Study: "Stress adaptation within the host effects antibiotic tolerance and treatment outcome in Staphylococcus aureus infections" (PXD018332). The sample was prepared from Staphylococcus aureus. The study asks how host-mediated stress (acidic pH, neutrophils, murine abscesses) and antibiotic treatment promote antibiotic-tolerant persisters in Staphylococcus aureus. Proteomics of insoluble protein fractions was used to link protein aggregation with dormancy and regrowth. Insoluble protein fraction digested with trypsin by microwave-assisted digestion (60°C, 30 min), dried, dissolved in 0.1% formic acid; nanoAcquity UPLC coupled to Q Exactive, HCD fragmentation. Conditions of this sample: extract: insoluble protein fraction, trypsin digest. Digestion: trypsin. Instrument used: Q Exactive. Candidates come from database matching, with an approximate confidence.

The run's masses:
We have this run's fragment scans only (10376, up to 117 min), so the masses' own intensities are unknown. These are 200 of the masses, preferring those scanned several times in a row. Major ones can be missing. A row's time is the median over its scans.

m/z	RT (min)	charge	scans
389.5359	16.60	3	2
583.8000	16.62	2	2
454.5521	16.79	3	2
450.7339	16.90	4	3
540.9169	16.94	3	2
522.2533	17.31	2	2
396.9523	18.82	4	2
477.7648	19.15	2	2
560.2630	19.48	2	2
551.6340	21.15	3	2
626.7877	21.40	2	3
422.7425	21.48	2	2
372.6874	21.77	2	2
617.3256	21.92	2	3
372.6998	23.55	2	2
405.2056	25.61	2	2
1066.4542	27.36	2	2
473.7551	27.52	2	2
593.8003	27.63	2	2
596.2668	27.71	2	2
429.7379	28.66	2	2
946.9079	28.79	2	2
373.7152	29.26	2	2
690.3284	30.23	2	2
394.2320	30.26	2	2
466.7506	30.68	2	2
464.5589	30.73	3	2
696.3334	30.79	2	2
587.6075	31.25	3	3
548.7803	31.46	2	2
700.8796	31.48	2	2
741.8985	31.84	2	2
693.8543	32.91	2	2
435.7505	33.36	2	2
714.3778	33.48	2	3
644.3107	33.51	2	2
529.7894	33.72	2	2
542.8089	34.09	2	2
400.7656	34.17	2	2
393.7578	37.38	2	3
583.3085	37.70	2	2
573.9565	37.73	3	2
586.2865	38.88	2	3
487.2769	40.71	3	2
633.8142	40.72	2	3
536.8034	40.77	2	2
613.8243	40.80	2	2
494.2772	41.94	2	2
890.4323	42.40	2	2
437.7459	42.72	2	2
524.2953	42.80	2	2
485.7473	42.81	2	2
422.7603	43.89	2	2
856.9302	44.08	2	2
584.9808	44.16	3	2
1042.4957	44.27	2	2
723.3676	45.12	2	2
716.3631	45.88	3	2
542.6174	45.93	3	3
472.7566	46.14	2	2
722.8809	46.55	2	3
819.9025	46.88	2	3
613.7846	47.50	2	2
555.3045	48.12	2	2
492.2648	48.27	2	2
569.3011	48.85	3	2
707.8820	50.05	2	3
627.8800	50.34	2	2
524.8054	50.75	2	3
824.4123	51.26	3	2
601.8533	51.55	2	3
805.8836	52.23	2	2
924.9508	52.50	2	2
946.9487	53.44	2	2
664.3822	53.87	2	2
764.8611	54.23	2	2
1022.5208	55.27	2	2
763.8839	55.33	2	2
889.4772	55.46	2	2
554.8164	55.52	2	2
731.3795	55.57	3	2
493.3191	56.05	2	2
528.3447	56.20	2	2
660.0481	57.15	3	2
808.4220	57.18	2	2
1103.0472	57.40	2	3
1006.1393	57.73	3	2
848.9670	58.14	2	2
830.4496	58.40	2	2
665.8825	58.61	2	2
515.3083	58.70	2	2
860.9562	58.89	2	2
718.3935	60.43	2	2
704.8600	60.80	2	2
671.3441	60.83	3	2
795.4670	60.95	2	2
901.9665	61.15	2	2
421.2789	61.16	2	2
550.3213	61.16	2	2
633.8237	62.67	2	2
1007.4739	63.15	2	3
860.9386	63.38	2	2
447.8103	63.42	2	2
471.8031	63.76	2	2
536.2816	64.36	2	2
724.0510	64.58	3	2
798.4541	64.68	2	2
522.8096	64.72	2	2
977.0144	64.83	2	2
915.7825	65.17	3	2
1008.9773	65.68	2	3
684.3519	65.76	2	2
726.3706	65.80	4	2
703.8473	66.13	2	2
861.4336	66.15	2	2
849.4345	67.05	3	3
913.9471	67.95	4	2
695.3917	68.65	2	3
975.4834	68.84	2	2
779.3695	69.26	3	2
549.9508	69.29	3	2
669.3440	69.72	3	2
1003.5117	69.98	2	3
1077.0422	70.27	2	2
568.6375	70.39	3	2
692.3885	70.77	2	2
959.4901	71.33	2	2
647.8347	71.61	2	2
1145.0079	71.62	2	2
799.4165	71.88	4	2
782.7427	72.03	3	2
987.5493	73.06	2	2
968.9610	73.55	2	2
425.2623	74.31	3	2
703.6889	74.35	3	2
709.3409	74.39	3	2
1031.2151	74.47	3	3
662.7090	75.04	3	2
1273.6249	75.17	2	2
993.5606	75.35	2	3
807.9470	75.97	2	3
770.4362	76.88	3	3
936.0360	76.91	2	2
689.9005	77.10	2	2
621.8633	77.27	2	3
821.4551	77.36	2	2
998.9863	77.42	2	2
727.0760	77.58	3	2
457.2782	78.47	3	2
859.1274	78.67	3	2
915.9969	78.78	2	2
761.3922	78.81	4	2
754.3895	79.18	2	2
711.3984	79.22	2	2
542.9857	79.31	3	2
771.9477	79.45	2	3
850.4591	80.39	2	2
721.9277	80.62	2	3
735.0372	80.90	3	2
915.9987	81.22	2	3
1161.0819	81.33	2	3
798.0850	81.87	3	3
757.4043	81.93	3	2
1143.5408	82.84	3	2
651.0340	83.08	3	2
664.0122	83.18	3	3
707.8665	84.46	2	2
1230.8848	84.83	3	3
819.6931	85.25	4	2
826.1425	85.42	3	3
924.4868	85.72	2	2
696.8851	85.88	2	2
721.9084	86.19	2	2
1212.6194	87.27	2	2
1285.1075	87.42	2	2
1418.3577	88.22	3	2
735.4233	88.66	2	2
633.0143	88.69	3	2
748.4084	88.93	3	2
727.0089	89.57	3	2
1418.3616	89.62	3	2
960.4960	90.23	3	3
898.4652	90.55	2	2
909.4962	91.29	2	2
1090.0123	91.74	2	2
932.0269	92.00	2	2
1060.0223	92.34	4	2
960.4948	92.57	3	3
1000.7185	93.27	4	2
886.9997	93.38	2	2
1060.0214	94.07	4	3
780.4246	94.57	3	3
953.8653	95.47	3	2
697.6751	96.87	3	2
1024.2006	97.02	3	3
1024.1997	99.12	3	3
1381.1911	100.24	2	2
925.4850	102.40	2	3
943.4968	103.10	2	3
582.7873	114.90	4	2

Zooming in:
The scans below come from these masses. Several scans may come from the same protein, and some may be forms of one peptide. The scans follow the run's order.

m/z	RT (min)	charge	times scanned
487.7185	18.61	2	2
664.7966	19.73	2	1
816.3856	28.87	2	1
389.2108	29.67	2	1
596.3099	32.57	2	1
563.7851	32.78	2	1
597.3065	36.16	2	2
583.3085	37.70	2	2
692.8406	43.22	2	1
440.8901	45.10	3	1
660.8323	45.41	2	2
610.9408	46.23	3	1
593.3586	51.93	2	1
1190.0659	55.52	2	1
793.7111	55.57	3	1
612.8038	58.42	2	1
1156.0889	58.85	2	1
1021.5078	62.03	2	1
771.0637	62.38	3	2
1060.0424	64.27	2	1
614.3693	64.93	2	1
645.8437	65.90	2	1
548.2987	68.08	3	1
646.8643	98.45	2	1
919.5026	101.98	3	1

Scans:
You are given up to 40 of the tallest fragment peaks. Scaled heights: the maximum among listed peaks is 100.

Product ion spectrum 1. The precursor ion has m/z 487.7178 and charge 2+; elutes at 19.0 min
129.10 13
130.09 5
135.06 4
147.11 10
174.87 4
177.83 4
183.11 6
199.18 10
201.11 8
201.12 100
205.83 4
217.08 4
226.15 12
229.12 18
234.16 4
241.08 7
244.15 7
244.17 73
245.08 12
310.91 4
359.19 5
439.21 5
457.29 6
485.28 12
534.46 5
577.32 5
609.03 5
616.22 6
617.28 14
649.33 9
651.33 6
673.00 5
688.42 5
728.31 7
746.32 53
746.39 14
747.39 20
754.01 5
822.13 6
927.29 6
Best candidate: DLEEEDPK [99%]
Marked peaks:
201.12 → a(2)
244.17 → y(2)
746.32 → y(6)
229.12 → b(2)
617.28 → y(5)
129.10 → y(1)-H2O
226.15 → y(2)-H2O
245.08 → internal ED
147.11 → y(1)
728.31 → y(6)-H2O
359.19 → y(3)
130.09 → y(1)-NH3
217.08 → internal ED-CO

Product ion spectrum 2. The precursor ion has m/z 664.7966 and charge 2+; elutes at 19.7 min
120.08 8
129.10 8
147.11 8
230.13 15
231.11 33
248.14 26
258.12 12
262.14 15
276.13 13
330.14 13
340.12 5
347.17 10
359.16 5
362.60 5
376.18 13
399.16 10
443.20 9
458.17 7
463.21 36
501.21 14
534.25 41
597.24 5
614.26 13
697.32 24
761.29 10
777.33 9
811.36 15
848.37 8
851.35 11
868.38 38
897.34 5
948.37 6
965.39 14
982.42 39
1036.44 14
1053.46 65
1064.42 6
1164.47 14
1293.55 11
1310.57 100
Best candidate: QFANGNYASNDK [99%]
Marked peaks:
1053.46 → y(10)
534.25 → y(5)
982.42 → y(9)
868.38 → y(8)
463.21 → y(4)
248.14 → a(2)
697.32 → y(6)
262.14 → y(2)
811.36 → y(7)
1036.44 → y(10)-NH3
965.39 → y(9)-NH3
1164.47 → b(11)-H2O
501.21 → b(5)-NH3
330.14 → b(3)-NH3
376.18 → y(3)
614.26 → b(6)-H2O
276.13 → b(2)
258.12 → b(2)-H2O
851.35 → y(8)-NH3
347.17 → b(3)
443.20 → b(4)-H2O
777.33 → b(7)-H2O
129.10 → y(1)-H2O
147.11 → y(1)
120.08 → immonium F
848.37 → b(8)-H2O
359.16 → y(3)-NH3

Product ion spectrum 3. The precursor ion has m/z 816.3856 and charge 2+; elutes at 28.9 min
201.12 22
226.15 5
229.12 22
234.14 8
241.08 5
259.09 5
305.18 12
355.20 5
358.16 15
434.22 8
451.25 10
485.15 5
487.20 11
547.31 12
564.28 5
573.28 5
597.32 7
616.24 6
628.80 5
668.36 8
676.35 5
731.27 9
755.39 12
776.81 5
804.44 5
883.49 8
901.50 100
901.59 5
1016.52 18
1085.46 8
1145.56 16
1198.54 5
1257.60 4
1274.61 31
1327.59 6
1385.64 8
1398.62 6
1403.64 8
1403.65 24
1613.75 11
Compared with scan 1, the neutral mass is about 657.34 Da heavier. Shared peaks include scan 1's b(2). Shifted by that mass: that scan's y(1) to 804.44 (y(7) here), y(2) to 901.50 (y(8) here), y(3) to 1016.52 (y(9) here), y(5) to 1274.61 (y(11) here), y(6) to 1403.65 (y(12) here).
Best candidate: DLEEEDPKEIEASK [99%]
Marked peaks:
901.50 → y(8)
1274.61 → y(11)
1403.65 → y(12)
229.12 → b(2)
201.12 → a(2)
1016.52 → y(9)
1145.56 → y(10)
358.16 → b(3)
305.18 → y(3)
547.31 → y(5)
487.20 → b(4)
451.25 → y(8)++
731.27 → b(6)
1085.46 → b(9)
1385.64 → y(12)-H2O
668.36 → internal PKEIEA
883.49 → y(8)-H2O
434.22 → y(4)
234.14 → y(2)
597.32 → internal PKEIE
1327.59 → b(11)
1398.62 → b(12)
616.24 → b(5)
676.35 → y(6)
355.20 → internal PKE
259.09 → internal EE
564.28 → y(10)-H2O++
573.28 → y(10)++
628.80 → y(11)-H2O++
241.08 → internal EE-H2O
226.15 → internal PK
804.44 → y(7)
1198.54 → b(10)

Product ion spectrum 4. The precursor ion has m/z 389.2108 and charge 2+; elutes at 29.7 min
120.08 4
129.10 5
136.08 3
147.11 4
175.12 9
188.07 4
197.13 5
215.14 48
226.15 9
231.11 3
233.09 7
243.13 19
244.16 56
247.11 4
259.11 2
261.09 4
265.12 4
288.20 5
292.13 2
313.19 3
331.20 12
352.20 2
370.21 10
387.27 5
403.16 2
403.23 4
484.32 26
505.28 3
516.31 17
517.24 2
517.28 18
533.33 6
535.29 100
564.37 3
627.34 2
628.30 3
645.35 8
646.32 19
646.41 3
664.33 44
Best candidate: LEFGSPK [99%]
Marked peaks:
535.29 → y(5)
244.16 → y(2)
215.14 → a(2)
664.33 → y(6)
646.32 → y(6)-H2O
243.13 → b(2)
517.28 → y(5)-H2O
331.20 → y(3)
370.21 → y(4)-H2O
226.15 → y(2)-H2O
129.10 → y(1)-H2O
147.11 → y(1)
120.08 → immonium F
313.19 → y(3)-H2O
292.13 → internal FGS

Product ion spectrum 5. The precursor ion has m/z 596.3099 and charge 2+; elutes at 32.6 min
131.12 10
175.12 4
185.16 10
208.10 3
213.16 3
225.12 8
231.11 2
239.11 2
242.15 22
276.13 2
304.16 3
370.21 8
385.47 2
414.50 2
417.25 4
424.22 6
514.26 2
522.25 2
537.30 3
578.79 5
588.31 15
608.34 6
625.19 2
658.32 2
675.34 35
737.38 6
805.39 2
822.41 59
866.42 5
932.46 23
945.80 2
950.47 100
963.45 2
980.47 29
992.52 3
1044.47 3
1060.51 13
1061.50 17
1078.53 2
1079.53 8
Best candidate: LQQFSGNLER [99%]
Marked peaks:
950.47 → y(8)
822.41 → y(7)
675.34 → y(6)
932.46 → y(8)-H2O
242.15 → b(2)
1061.50 → y(9)-NH3
588.31 → y(5)
1060.51 → y(9)-H2O
370.21 → b(3)
225.12 → b(2)-NH3
175.12 → y(1)
417.25 → y(3)
304.16 → y(2)
1078.53 → y(9)
805.39 → y(7)-NH3
658.32 → y(6)-NH3
514.26 → y(4)-NH3
276.13 → internal QF

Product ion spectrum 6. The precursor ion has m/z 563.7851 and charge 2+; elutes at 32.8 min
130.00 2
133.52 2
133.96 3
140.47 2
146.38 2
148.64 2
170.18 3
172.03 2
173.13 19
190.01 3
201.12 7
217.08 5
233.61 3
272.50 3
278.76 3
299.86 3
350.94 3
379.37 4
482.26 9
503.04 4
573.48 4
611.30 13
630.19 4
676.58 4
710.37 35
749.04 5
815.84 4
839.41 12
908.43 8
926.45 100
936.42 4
Best candidate: SLSEVETYAK [99%]
Marked peaks:
926.45 → y(8)
710.37 → y(6)
173.13 → a(2)
611.30 → y(5)
839.41 → y(7)
482.26 → y(4)
908.43 → y(8)-H2O
201.12 → b(2)
217.08 → internal SE

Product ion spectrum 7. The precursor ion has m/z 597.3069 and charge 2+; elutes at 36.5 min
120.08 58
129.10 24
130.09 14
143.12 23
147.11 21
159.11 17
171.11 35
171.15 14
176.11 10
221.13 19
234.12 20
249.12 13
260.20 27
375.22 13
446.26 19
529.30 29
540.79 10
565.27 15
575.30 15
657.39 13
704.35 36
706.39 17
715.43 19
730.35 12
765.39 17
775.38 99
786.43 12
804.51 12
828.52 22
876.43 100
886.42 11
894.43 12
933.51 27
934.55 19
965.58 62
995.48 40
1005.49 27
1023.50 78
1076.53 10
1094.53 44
Best candidate: VAFTAEEAVEK [99%]
Marked peaks:
876.43 → y(8)
775.38 → y(7)
1023.50 → y(9)
120.08 → immonium F
1094.53 → y(10)
704.35 → y(6)
171.11 → b(2)
1005.49 → y(9)-H2O
129.10 → y(1)-H2O
143.12 → a(2)
147.11 → y(1)
446.26 → y(4)
221.13 → internal FT-CO
575.30 → y(5)
130.09 → y(1)-NH3
249.12 → internal FT
375.22 → y(3)
1076.53 → y(10)-H2O

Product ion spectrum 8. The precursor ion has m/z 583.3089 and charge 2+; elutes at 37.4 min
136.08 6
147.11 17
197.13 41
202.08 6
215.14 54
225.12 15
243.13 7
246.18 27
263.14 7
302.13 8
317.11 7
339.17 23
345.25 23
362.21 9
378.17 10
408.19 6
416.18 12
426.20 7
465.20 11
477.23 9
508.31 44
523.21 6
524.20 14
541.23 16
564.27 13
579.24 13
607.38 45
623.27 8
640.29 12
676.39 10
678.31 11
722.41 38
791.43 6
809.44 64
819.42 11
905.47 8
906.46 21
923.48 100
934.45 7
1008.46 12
Best candidate: ELNSDVYVVK [99%]
Marked peaks:
923.48 → y(8)
809.44 → y(7)
215.14 → a(2)
607.38 → y(5)
508.31 → y(4)
722.41 → y(6)
246.18 → y(2)
339.17 → b(3)-H2O
345.25 → y(3)
906.46 → y(8)-NH3
147.11 → y(1)
541.23 → b(5)-H2O
225.12 → b(2)-H2O
416.18 → internal NSDV
640.29 → b(6)-H2O
465.20 → internal SDVY
378.17 → internal DVY
477.23 → internal DVYV
362.21 → internal VYV
302.13 → internal SDV
905.47 → y(8)-H2O
426.20 → b(4)-H2O
317.11 → internal NSD
243.13 → b(2)
263.14 → internal VY
136.08 → immonium Y
791.43 → y(7)-H2O
202.08 → internal NS

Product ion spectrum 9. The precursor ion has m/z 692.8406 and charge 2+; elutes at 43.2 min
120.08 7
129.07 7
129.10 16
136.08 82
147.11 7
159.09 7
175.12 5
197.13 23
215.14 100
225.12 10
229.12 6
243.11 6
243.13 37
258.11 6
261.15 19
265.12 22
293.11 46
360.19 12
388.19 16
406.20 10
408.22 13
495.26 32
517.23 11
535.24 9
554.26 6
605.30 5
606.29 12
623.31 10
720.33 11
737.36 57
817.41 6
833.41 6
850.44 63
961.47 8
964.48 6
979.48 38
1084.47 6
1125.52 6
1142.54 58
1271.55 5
Best candidate: EIYELNQSFNK [99%]
Marked peaks:
215.14 → a(2)
136.08 → immonium Y
850.44 → y(7)
1142.54 → y(9)
737.36 → y(6)
293.11 → internal YE
979.48 → y(8)
243.13 → b(2)
495.26 → y(4)
265.12 → internal YE-CO
261.15 → y(2)
388.19 → b(3)-H2O
129.10 → y(1)-H2O
408.22 → y(3)
606.29 → y(5)-NH3
720.33 → y(6)-NH3
517.23 → b(4)-H2O
225.12 → b(2)-H2O
406.20 → b(3)
623.31 → y(5)
535.24 → b(4)
961.47 → y(8)-H2O
120.08 → immonium F
147.11 → y(1)
833.41 → y(7)-NH3
1125.52 → y(9)-NH3
243.11 → internal NQ
605.30 → y(5)-H2O

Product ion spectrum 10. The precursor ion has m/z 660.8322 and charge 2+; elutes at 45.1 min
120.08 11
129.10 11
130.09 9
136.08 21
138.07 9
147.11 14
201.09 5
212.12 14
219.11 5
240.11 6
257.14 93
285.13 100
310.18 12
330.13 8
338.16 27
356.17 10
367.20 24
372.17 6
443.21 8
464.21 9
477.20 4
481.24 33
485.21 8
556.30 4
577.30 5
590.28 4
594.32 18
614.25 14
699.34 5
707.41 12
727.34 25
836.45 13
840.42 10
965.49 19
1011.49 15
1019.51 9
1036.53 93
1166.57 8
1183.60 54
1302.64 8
Best candidate: HFAEELLNGYK [99%]
Marked peaks:
285.13 → b(2)
257.14 → a(2)
1036.53 → y(9)
1183.60 → y(10)
481.24 → y(4)
338.16 → b(3)-H2O
727.34 → b(6)
367.20 → y(3)
136.08 → immonium Y
965.49 → y(8)
594.32 → y(5)
1011.49 → b(9)
147.11 → y(1)
614.25 → b(5)
836.45 → y(7)
310.18 → y(2)
707.41 → y(6)
120.08 → immonium F
129.10 → y(1)-H2O
356.17 → b(3)
840.42 → b(7)
130.09 → y(1)-NH3
464.21 → y(4)-NH3
1019.51 → y(9)-NH3
443.21 → internal AEEL
330.13 → internal AEE
1166.57 → y(10)-NH3
485.21 → b(4)
372.17 → internal EEL
219.11 → internal FA
201.09 → internal AE
577.30 → y(5)-NH3
699.34 → a(6)
477.20 → internal FAEE

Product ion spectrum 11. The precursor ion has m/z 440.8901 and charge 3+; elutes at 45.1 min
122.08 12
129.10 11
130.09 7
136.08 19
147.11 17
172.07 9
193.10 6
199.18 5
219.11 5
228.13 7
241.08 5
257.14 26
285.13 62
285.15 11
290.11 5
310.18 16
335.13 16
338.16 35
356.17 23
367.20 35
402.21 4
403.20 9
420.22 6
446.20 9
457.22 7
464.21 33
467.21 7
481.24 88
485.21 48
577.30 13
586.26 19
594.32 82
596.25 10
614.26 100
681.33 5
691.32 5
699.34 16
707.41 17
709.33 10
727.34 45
Same neutral mass as scan 10, at another charge and at about the same time. The peaks in common include scan 10's b(5), b(6), y(1), y(2), y(3), y(4), y(5) and y(6).
Best candidate: HFAEELLNGYK [99%]
Marked peaks:
614.26 → b(5)
481.24 → y(4)
594.32 → y(5)
285.13 → b(2)
485.21 → b(4)
727.34 → b(6)
338.16 → b(3)-H2O
367.20 → y(3)
464.21 → y(4)-NH3
257.14 → a(2)
356.17 → b(3)
586.26 → a(5)
136.08 → immonium Y
707.41 → y(6)
147.11 → y(1)
310.18 → y(2)
699.34 → a(6)
335.13 → internal NGY
577.30 → y(5)-NH3
129.10 → y(1)-H2O
285.15 → internal LNG
596.25 → b(5)-H2O
709.33 → b(6)-H2O
172.07 → internal NG
457.22 → a(4)
130.09 → y(1)-NH3
228.13 → internal LN
467.21 → b(4)-H2O
219.11 → internal FA

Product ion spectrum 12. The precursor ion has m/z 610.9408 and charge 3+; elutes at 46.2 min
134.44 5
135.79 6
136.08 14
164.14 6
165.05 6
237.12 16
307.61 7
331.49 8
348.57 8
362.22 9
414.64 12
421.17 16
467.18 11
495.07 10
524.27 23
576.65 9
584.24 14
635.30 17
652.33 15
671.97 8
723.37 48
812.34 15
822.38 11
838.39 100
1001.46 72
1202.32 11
Best candidate: TYSSYEVYDAQFTEK [90%]
Marked peaks:
838.39 → y(7)
1001.46 → y(8)
723.37 → y(6)
524.27 → y(4)
635.30 → y(5)-NH3
421.17 → b(4)-H2O
237.12 → a(2)
812.34 → b(7)-H2O
652.33 → y(5)
136.08 → immonium Y
584.24 → b(5)-H2O
467.18 → internal SSYE

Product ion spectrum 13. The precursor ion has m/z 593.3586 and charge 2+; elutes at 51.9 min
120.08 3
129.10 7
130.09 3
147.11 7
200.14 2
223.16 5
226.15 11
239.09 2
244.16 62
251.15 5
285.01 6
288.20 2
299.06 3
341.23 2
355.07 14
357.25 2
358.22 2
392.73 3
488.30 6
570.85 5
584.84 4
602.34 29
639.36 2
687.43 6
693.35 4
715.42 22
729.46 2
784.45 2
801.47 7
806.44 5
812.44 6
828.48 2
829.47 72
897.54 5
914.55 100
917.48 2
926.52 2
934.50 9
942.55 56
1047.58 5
Best candidate: RIAFNINIPK [99%]
Marked peaks:
914.55 → a(8)
829.47 → b(7)
244.16 → y(2)
942.55 → b(8)
602.34 → b(5)
715.42 → b(6)
226.15 → y(2)-H2O
147.11 → y(1)
801.47 → a(7)
129.10 → y(1)-H2O
488.30 → b(4)
687.43 → a(6)
812.44 → b(7)-NH3
584.84 → p-NH3++
130.09 → y(1)-NH3
120.08 → immonium F
357.25 → y(3)
358.22 → b(6)++
341.23 → b(3)

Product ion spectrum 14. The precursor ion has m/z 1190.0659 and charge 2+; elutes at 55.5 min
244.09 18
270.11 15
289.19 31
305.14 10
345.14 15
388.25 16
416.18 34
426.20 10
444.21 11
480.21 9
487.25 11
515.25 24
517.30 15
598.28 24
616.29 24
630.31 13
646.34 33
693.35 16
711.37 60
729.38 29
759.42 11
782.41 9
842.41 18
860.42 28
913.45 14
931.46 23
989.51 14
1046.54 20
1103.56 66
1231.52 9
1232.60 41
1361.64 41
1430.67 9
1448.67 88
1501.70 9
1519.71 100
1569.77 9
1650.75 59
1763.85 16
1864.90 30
Best candidate: ATDQVTLMASEEGGTEIEEVAAK [99%]
Marked peaks:
1519.71 → y(15)
1448.67 → y(14)
1103.56 → y(11)
711.37 → b(7)-H2O
1650.75 → y(16)
1232.60 → y(12)
1361.64 → y(13)
416.18 → b(4)
646.34 → y(6)
289.19 → y(3)
1864.90 → y(18)
729.38 → b(7)
860.42 → b(8)
598.28 → b(6)-H2O
616.29 → b(6)
515.25 → b(5)
931.46 → b(9)
1046.54 → y(10)
842.41 → b(8)-H2O
244.09 → internal DQ
388.25 → y(4)
1763.85 → y(17)
517.30 → y(5)
270.11 → b(3)-H2O
345.14 → internal TDQ
989.51 → y(9)
913.45 → b(9)-H2O
444.21 → internal TDQV
487.25 → a(5)
759.42 → y(7)
1501.70 → y(15)-H2O
1430.67 → y(14)-H2O

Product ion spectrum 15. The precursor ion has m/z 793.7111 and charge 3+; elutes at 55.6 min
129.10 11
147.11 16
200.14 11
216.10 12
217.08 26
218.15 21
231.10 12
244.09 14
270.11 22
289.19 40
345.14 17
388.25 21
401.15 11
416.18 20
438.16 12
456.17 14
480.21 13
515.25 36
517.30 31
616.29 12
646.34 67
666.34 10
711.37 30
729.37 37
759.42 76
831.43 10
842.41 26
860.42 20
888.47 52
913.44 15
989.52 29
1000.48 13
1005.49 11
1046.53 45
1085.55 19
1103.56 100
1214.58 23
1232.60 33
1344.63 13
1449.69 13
The same neutral mass as scan 14, in a different charge state and at about the same time. Shared peaks include that scan's y(4), y(5), y(6), y(7), y(9), y(10), y(11) and y(12).
Best candidate: ATDQVTLMASEEGGTEIEEVAAK [99%]
Marked peaks:
1103.56 → y(11)
759.42 → y(7)
646.34 → y(6)
888.47 → y(8)
1046.53 → y(10)
289.19 → y(3)
729.37 → b(7)
515.25 → b(5)
1232.60 → y(12)
517.30 → y(5)
711.37 → b(7)-H2O
989.52 → y(9)
842.41 → b(8)-H2O
217.08 → internal TD
1214.58 → y(12)-H2O
270.11 → b(3)-H2O
218.15 → y(2)
388.25 → y(4)
860.42 → b(8)
416.18 → b(4)
1085.55 → y(11)-H2O
345.14 → internal TDQ
147.11 → y(1)
913.44 → b(9)-H2O
244.09 → internal DQ
1000.48 → b(10)-H2O
616.29 → b(6)
231.10 → internal TE
216.10 → internal GGT
129.10 → y(1)-H2O
200.14 → y(2)-H2O

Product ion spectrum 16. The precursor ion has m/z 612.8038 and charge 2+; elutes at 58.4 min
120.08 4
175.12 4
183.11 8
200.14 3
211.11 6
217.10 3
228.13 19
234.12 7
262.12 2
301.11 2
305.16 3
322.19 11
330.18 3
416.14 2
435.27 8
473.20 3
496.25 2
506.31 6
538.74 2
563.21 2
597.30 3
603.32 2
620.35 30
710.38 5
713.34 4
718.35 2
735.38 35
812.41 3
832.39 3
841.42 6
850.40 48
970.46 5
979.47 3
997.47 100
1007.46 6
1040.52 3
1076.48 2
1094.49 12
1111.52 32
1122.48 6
Best candidate: INFDDNALFR [99%]
Marked peaks:
997.47 → y(8)
850.40 → y(7)
735.38 → y(6)
1111.52 → y(9)
620.35 → y(5)
228.13 → b(2)
1094.49 → y(9)-NH3
322.19 → y(2)
435.27 → y(3)
234.12 → internal NF-CO
506.31 → y(4)
211.11 → b(2)-NH3
120.08 → immonium F
175.12 → y(1)
979.47 → y(8)-H2O
200.14 → a(2)
305.16 → y(2)-NH3
473.20 → b(4)-NH3
832.39 → y(7)-H2O
718.35 → y(6)-NH3
262.12 → internal NF
603.32 → y(5)-NH3
416.14 → internal DDNA
301.11 → internal DNA
Likely co-fragmented peptide: AAIEMLTSSFR, 2+, precursor 613.32. Ions: y(4) 496.25, y(5) 597.30, y(6) 710.38, y(7) 841.42, y(8) 970.46

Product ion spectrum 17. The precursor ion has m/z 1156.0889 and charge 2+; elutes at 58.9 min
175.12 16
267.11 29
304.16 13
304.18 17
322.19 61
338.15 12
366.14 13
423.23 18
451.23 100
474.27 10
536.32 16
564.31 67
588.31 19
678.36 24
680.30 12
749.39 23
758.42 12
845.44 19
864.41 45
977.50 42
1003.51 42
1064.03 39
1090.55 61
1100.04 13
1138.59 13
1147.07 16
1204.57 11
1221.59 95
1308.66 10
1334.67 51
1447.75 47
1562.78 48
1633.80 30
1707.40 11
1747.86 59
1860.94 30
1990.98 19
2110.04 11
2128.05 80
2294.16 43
Best candidate: LAHEINADLIMSGTSGLNAVER [99%]
Marked peaks:
451.23 → b(4)
1221.59 → y(12)
564.31 → b(5)
1090.55 → y(11)
322.19 → b(3)
1747.86 → y(17)
1334.67 → y(13)
1562.78 → y(15)
1447.75 → y(14)
864.41 → b(8)
977.50 → b(9)
1003.51 → y(10)
1064.03 → y(20)++
1633.80 → y(16)
1860.94 → y(18)
267.11 → internal HE
678.36 → b(6)
749.39 → b(7)
588.31 → y(5)
1990.98 → b(20)-NH3
845.44 → y(8)
423.23 → a(4)
304.18 → b(3)-H2O
175.12 → y(1)
1147.07 → p-H2O++
536.32 → a(5)
304.16 → y(2)
758.42 → y(7)
338.15 → internal AHE
1204.57 → y(12)-NH3
474.27 → y(4)
1308.66 → b(12)

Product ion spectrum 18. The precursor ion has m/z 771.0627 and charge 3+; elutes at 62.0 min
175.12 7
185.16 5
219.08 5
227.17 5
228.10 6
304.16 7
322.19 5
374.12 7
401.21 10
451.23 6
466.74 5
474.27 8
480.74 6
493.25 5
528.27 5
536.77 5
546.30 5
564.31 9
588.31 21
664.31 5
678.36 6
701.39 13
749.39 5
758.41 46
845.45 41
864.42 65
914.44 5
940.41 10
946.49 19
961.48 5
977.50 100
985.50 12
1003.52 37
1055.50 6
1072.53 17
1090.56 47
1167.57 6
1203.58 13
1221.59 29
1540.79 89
Same neutral mass as scan 17, in a different charge state, but 3 min later. Shared peaks include scan 17's y(1), y(2), y(4), y(5), y(7), y(8), y(10) and y(12).
Best candidate: LAHEINADLIMSGTSGLNAVER [99%]
Marked peaks:
977.50 → b(9)
864.42 → b(8)
758.41 → y(7)
845.45 → y(8)
1003.52 → y(10)
1221.59 → y(12)
588.31 → y(5)
946.49 → y(9)
1072.53 → y(11)-H2O
701.39 → y(6)
1203.58 → y(12)-H2O
985.50 → y(10)-H2O
564.31 → b(5)
474.27 → y(4)
175.12 → y(1)
304.16 → y(2)
678.36 → b(6)
480.74 → b(9)-NH3++
451.23 → b(4)
749.39 → b(7)
322.19 → b(3)
227.17 → internal LI
546.30 → b(5)-H2O
219.08 → internal MS
493.25 → y(10)-H2O++
536.77 → y(11)-H2O++

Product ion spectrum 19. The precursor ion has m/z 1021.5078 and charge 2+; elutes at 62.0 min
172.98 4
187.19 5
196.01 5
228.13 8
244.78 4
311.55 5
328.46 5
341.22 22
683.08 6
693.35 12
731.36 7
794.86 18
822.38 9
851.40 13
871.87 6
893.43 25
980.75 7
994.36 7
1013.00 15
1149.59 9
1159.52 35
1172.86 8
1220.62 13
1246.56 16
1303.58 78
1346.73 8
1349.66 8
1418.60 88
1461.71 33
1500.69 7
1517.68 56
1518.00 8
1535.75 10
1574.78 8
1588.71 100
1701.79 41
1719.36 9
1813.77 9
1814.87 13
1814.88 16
Best candidate: NILIAVDGSHEAEWAFNR [99%]
Marked peaks:
1588.71 → y(14)
1418.60 → y(12)
1303.58 → y(11)
1517.68 → y(13)
1701.79 → y(15)
1159.52 → y(9)
893.43 → y(7)
341.22 → b(3)
794.86 → y(14)++
1246.56 → y(10)
1814.88 → y(16)
1013.00 → p-NH3++
851.40 → y(15)++
1220.62 → b(12)
693.35 → y(5)
1535.75 → b(14)
822.38 → y(6)
1149.59 → b(11)
1349.66 → b(13)
228.13 → b(2)

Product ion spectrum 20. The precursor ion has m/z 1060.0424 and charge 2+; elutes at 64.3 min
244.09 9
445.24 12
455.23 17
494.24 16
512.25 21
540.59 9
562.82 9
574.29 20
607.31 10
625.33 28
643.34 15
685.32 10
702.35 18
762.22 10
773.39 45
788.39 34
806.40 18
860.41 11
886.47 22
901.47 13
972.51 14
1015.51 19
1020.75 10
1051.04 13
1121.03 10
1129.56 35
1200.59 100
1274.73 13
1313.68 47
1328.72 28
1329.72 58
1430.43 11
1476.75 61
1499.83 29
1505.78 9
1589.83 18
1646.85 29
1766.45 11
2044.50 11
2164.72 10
Best candidate: TGGSGLGLYIANELAQQNNAK [99%]
Marked peaks:
1200.59 → y(11)
1476.75 → y(13)
1313.68 → y(12)
773.39 → y(7)
1129.56 → y(10)
788.39 → b(9)-H2O
1646.85 → y(15)
625.33 → b(8)-H2O
886.47 → y(8)
512.25 → b(7)-H2O
574.29 → y(5)
1015.51 → y(9)
806.40 → b(9)
1589.83 → y(14)
702.35 → y(6)
455.23 → b(6)-H2O
643.34 → b(8)
972.51 → b(11)-H2O
1051.04 → p-H2O++
901.47 → b(10)-H2O
685.32 → y(6)-NH3
244.09 → internal NE

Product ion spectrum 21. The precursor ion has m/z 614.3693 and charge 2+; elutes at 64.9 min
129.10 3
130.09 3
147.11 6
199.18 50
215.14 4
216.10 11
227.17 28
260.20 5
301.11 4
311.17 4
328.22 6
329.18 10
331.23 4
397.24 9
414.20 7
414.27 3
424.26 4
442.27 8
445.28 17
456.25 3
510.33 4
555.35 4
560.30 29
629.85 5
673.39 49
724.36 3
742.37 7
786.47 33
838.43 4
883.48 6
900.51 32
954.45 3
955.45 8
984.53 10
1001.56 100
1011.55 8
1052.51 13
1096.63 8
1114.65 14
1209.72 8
Best candidate: ILTNLLDNALK [99%]
Marked peaks:
1001.56 → y(9)
199.18 → a(2)
673.39 → y(6)
786.47 → y(7)
900.51 → y(8)
560.30 → y(5)
227.17 → b(2)
445.28 → y(4)
1114.65 → y(10)
216.10 → internal TN
329.18 → internal LTN
984.53 → y(9)-NH3
1096.63 → y(10)-H2O
442.27 → b(4)
414.20 → internal LDNA
147.11 → y(1)
328.22 → b(3)
883.48 → y(8)-NH3
260.20 → y(2)
311.17 → internal LTN-H2O
215.14 → internal LT
555.35 → b(5)
331.23 → y(3)
301.11 → internal DNA
424.26 → b(4)-H2O
129.10 → y(1)-H2O
414.27 → a(4)
130.09 → y(1)-NH3
456.25 → internal NLLD

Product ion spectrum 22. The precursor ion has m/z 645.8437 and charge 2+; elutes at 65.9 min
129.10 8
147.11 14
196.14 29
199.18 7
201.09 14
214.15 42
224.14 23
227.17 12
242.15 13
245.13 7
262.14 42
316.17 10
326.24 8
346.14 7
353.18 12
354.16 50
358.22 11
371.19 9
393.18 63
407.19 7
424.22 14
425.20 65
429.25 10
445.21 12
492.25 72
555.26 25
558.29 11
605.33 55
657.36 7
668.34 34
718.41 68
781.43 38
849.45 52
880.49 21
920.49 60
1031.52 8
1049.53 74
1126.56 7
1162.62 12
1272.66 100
Best candidate: QLEAMLIVMDK [99%]
Marked peaks:
1049.53 → y(9)
492.25 → y(4)
718.41 → y(6)
425.20 → b(4)-NH3
393.18 → y(3)
920.49 → y(8)
605.33 → y(5)
849.45 → y(7)
354.16 → b(3)-NH3
262.14 → y(2)
214.15 → a(2)
781.43 → b(7)-H2O
668.34 → b(6)-H2O
555.26 → b(5)-H2O
224.14 → b(2)-H2O
880.49 → b(8)-H2O
201.09 → internal EA
424.22 → b(4)-H2O
147.11 → y(1)
242.15 → b(2)
1162.62 → y(10)
227.17 → internal LI
353.18 → b(3)-H2O
445.21 → internal LEAM
358.22 → internal MLI
316.17 → internal AML
429.25 → internal AMLI
371.19 → b(3)
326.24 → internal LIV
1031.52 → y(9)-H2O
129.10 → y(1)-H2O
245.13 → internal ML
199.18 → internal LI-CO
346.14 → internal VMD
1126.56 → b(10)-H2O

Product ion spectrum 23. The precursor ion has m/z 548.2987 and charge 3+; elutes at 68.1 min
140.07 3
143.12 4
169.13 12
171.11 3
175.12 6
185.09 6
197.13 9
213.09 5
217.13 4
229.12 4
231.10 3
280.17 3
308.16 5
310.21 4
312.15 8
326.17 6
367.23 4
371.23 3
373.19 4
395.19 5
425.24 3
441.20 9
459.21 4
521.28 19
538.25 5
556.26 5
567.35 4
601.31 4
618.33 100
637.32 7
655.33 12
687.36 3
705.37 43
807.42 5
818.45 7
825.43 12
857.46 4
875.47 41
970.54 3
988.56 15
Best candidate: ETIDPVIGLSPFQAR [99%]
Marked peaks:
618.33 → y(5)
705.37 → y(6)
875.47 → y(8)
521.28 → y(4)
988.56 → y(9)
825.43 → b(8)
169.13 → internal PV-CO
655.33 → b(6)
441.20 → b(4)-H2O
197.13 → internal PV
312.15 → internal DPV
818.45 → y(7)
637.32 → b(6)-H2O
326.17 → b(3)-H2O
185.09 → internal SP
175.12 → y(1)
538.25 → b(5)-H2O
556.26 → b(5)
807.42 → b(8)-H2O
213.09 → b(2)-H2O
601.31 → y(5)-NH3
373.19 → internal PFQ
857.46 → y(8)-H2O
459.21 → b(4)
310.21 → internal PVI
229.12 → internal ID
143.12 → internal IG-CO
367.23 → internal PVIG
567.35 → internal PVIGLS
231.10 → b(2)
687.36 → y(6)-H2O
425.24 → internal IDPV
171.11 → internal IG
371.23 → internal IGLS
970.54 → y(9)-H2O

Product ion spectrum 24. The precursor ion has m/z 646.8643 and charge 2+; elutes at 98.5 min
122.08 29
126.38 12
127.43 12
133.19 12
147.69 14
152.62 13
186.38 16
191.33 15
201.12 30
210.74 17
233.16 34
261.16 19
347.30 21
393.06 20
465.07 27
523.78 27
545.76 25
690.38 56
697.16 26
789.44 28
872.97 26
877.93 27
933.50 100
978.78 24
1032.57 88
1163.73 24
Best candidate: FIVGSVSESIVR [90%]
Marked peaks:
933.50 → y(9)
1032.57 → y(10)
690.38 → b(7)
233.16 → a(2)
201.12 → internal SI
789.44 → y(7)
261.16 → b(2)

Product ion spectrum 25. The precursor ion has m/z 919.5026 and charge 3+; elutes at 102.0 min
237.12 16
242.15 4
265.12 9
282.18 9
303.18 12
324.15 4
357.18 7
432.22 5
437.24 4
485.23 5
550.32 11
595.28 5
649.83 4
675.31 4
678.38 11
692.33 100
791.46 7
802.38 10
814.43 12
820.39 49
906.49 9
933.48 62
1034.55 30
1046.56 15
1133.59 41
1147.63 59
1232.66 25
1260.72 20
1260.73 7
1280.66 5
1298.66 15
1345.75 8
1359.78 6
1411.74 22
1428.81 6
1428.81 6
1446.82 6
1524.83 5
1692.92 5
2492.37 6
Best candidate: TYPPELIQLDQLLVSILQPYEQR [99%]
Marked peaks:
692.33 → y(5)
933.48 → y(7)
820.39 → y(6)
1133.59 → y(9)
1232.66 → y(10)
1411.74 → b(12)
237.12 → a(2)
1046.56 → y(8)
1298.66 → b(11)
303.18 → y(2)
814.43 → b(7)
550.32 → internal PPELI
678.38 → internal PPELIQ
802.38 → y(6)-H2O
265.12 → b(2)
1345.75 → y(11)
357.18 → internal QLD
2492.37 → y(21)
1524.83 → b(13)
432.22 → y(3)
595.28 → y(4)
1280.66 → b(11)-H2O
485.23 → internal QLDQ
1692.92 → b(15)-H2O
437.24 → internal PPEL
675.31 → y(5)-NH3
324.15 → internal PPE
242.15 → internal IQ

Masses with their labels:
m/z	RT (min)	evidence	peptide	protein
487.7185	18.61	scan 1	DLEEEDPK	sucC
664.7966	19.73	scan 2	QFANGNYASNDK	saeS
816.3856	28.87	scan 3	DLEEEDPKEIEASK	sucC
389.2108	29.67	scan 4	LEFGSPK	SAV1710
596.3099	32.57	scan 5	LQQFSGNLER	hslV
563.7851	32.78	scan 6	SLSEVETYAK	sucC
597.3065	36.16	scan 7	VAFTAEEAVEK	sucC
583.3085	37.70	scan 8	ELNSDVYVVK	sucC
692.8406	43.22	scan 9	EIYELNQSFNK	saeS
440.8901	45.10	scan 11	HFAEELLNGYK	SAV1710
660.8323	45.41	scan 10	HFAEELLNGYK	SAV1710
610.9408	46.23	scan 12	TYSSYEVYDAQFTEK	SAV1710
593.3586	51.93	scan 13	RIAFNINIPK	sucC
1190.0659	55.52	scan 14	ATDQVTLMASEEGGTEIEEVAAK	sucC
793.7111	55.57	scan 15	ATDQVTLMASEEGGTEIEEVAAK	sucC
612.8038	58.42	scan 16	INFDDNALFR	sucC
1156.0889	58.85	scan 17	LAHEINADLIMSGTSGLNAVER	SAV1710
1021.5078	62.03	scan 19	NILIAVDGSHEAEWAFNR	SAV1710
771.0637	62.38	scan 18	LAHEINADLIMSGTSGLNAVER	SAV1710
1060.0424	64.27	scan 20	TGGSGLGLYIANELAQQNNAK	saeS
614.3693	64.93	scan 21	ILTNLLDNALK	saeS
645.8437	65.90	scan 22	QLEAMLIVMDK	hslV
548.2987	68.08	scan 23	ETIDPVIGLSPFQAR	sucC
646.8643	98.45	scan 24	FIVGSVSESIVR	SAV1710
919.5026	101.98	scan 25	TYPPELIQLDQLLVSILQPYEQR	saeS

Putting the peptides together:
- Scans 1, 3, 6, 7, 8, 13, 14, 15, 16 and 23: 9 peptides of Succinate--CoA ligase [ADP-forming] subunit beta (sucC, P66871). These scans cover residues 24-34, 37-46, 65-74, 117-139, 147-171, 216-225 and 234-247 of its 388 residues.
- Scans 2, 9, 20, 21 and 25: 5 peptides of Histidine protein kinase SaeS (saeS, Q99VR8). These scans cover residues 76-87, 94-104, 191-213, 242-252 and 307-327 of its 351 residues.
- Scans 4, 10, 11, 12, 17, 18, 19 and 24: 6 peptides of Putative universal stress protein SAV1710 (SAV1710, Q99TF3). These scans cover residues 6-23, 45-59, 62-72, 87-93 and 100-133 of its 166 residues.
- Scans 5 and 22: 2 peptides of ATP-dependent protease subunit HslV (hslV, P65796). These scans cover residues 73-82 and 99-109 of its 181 residues.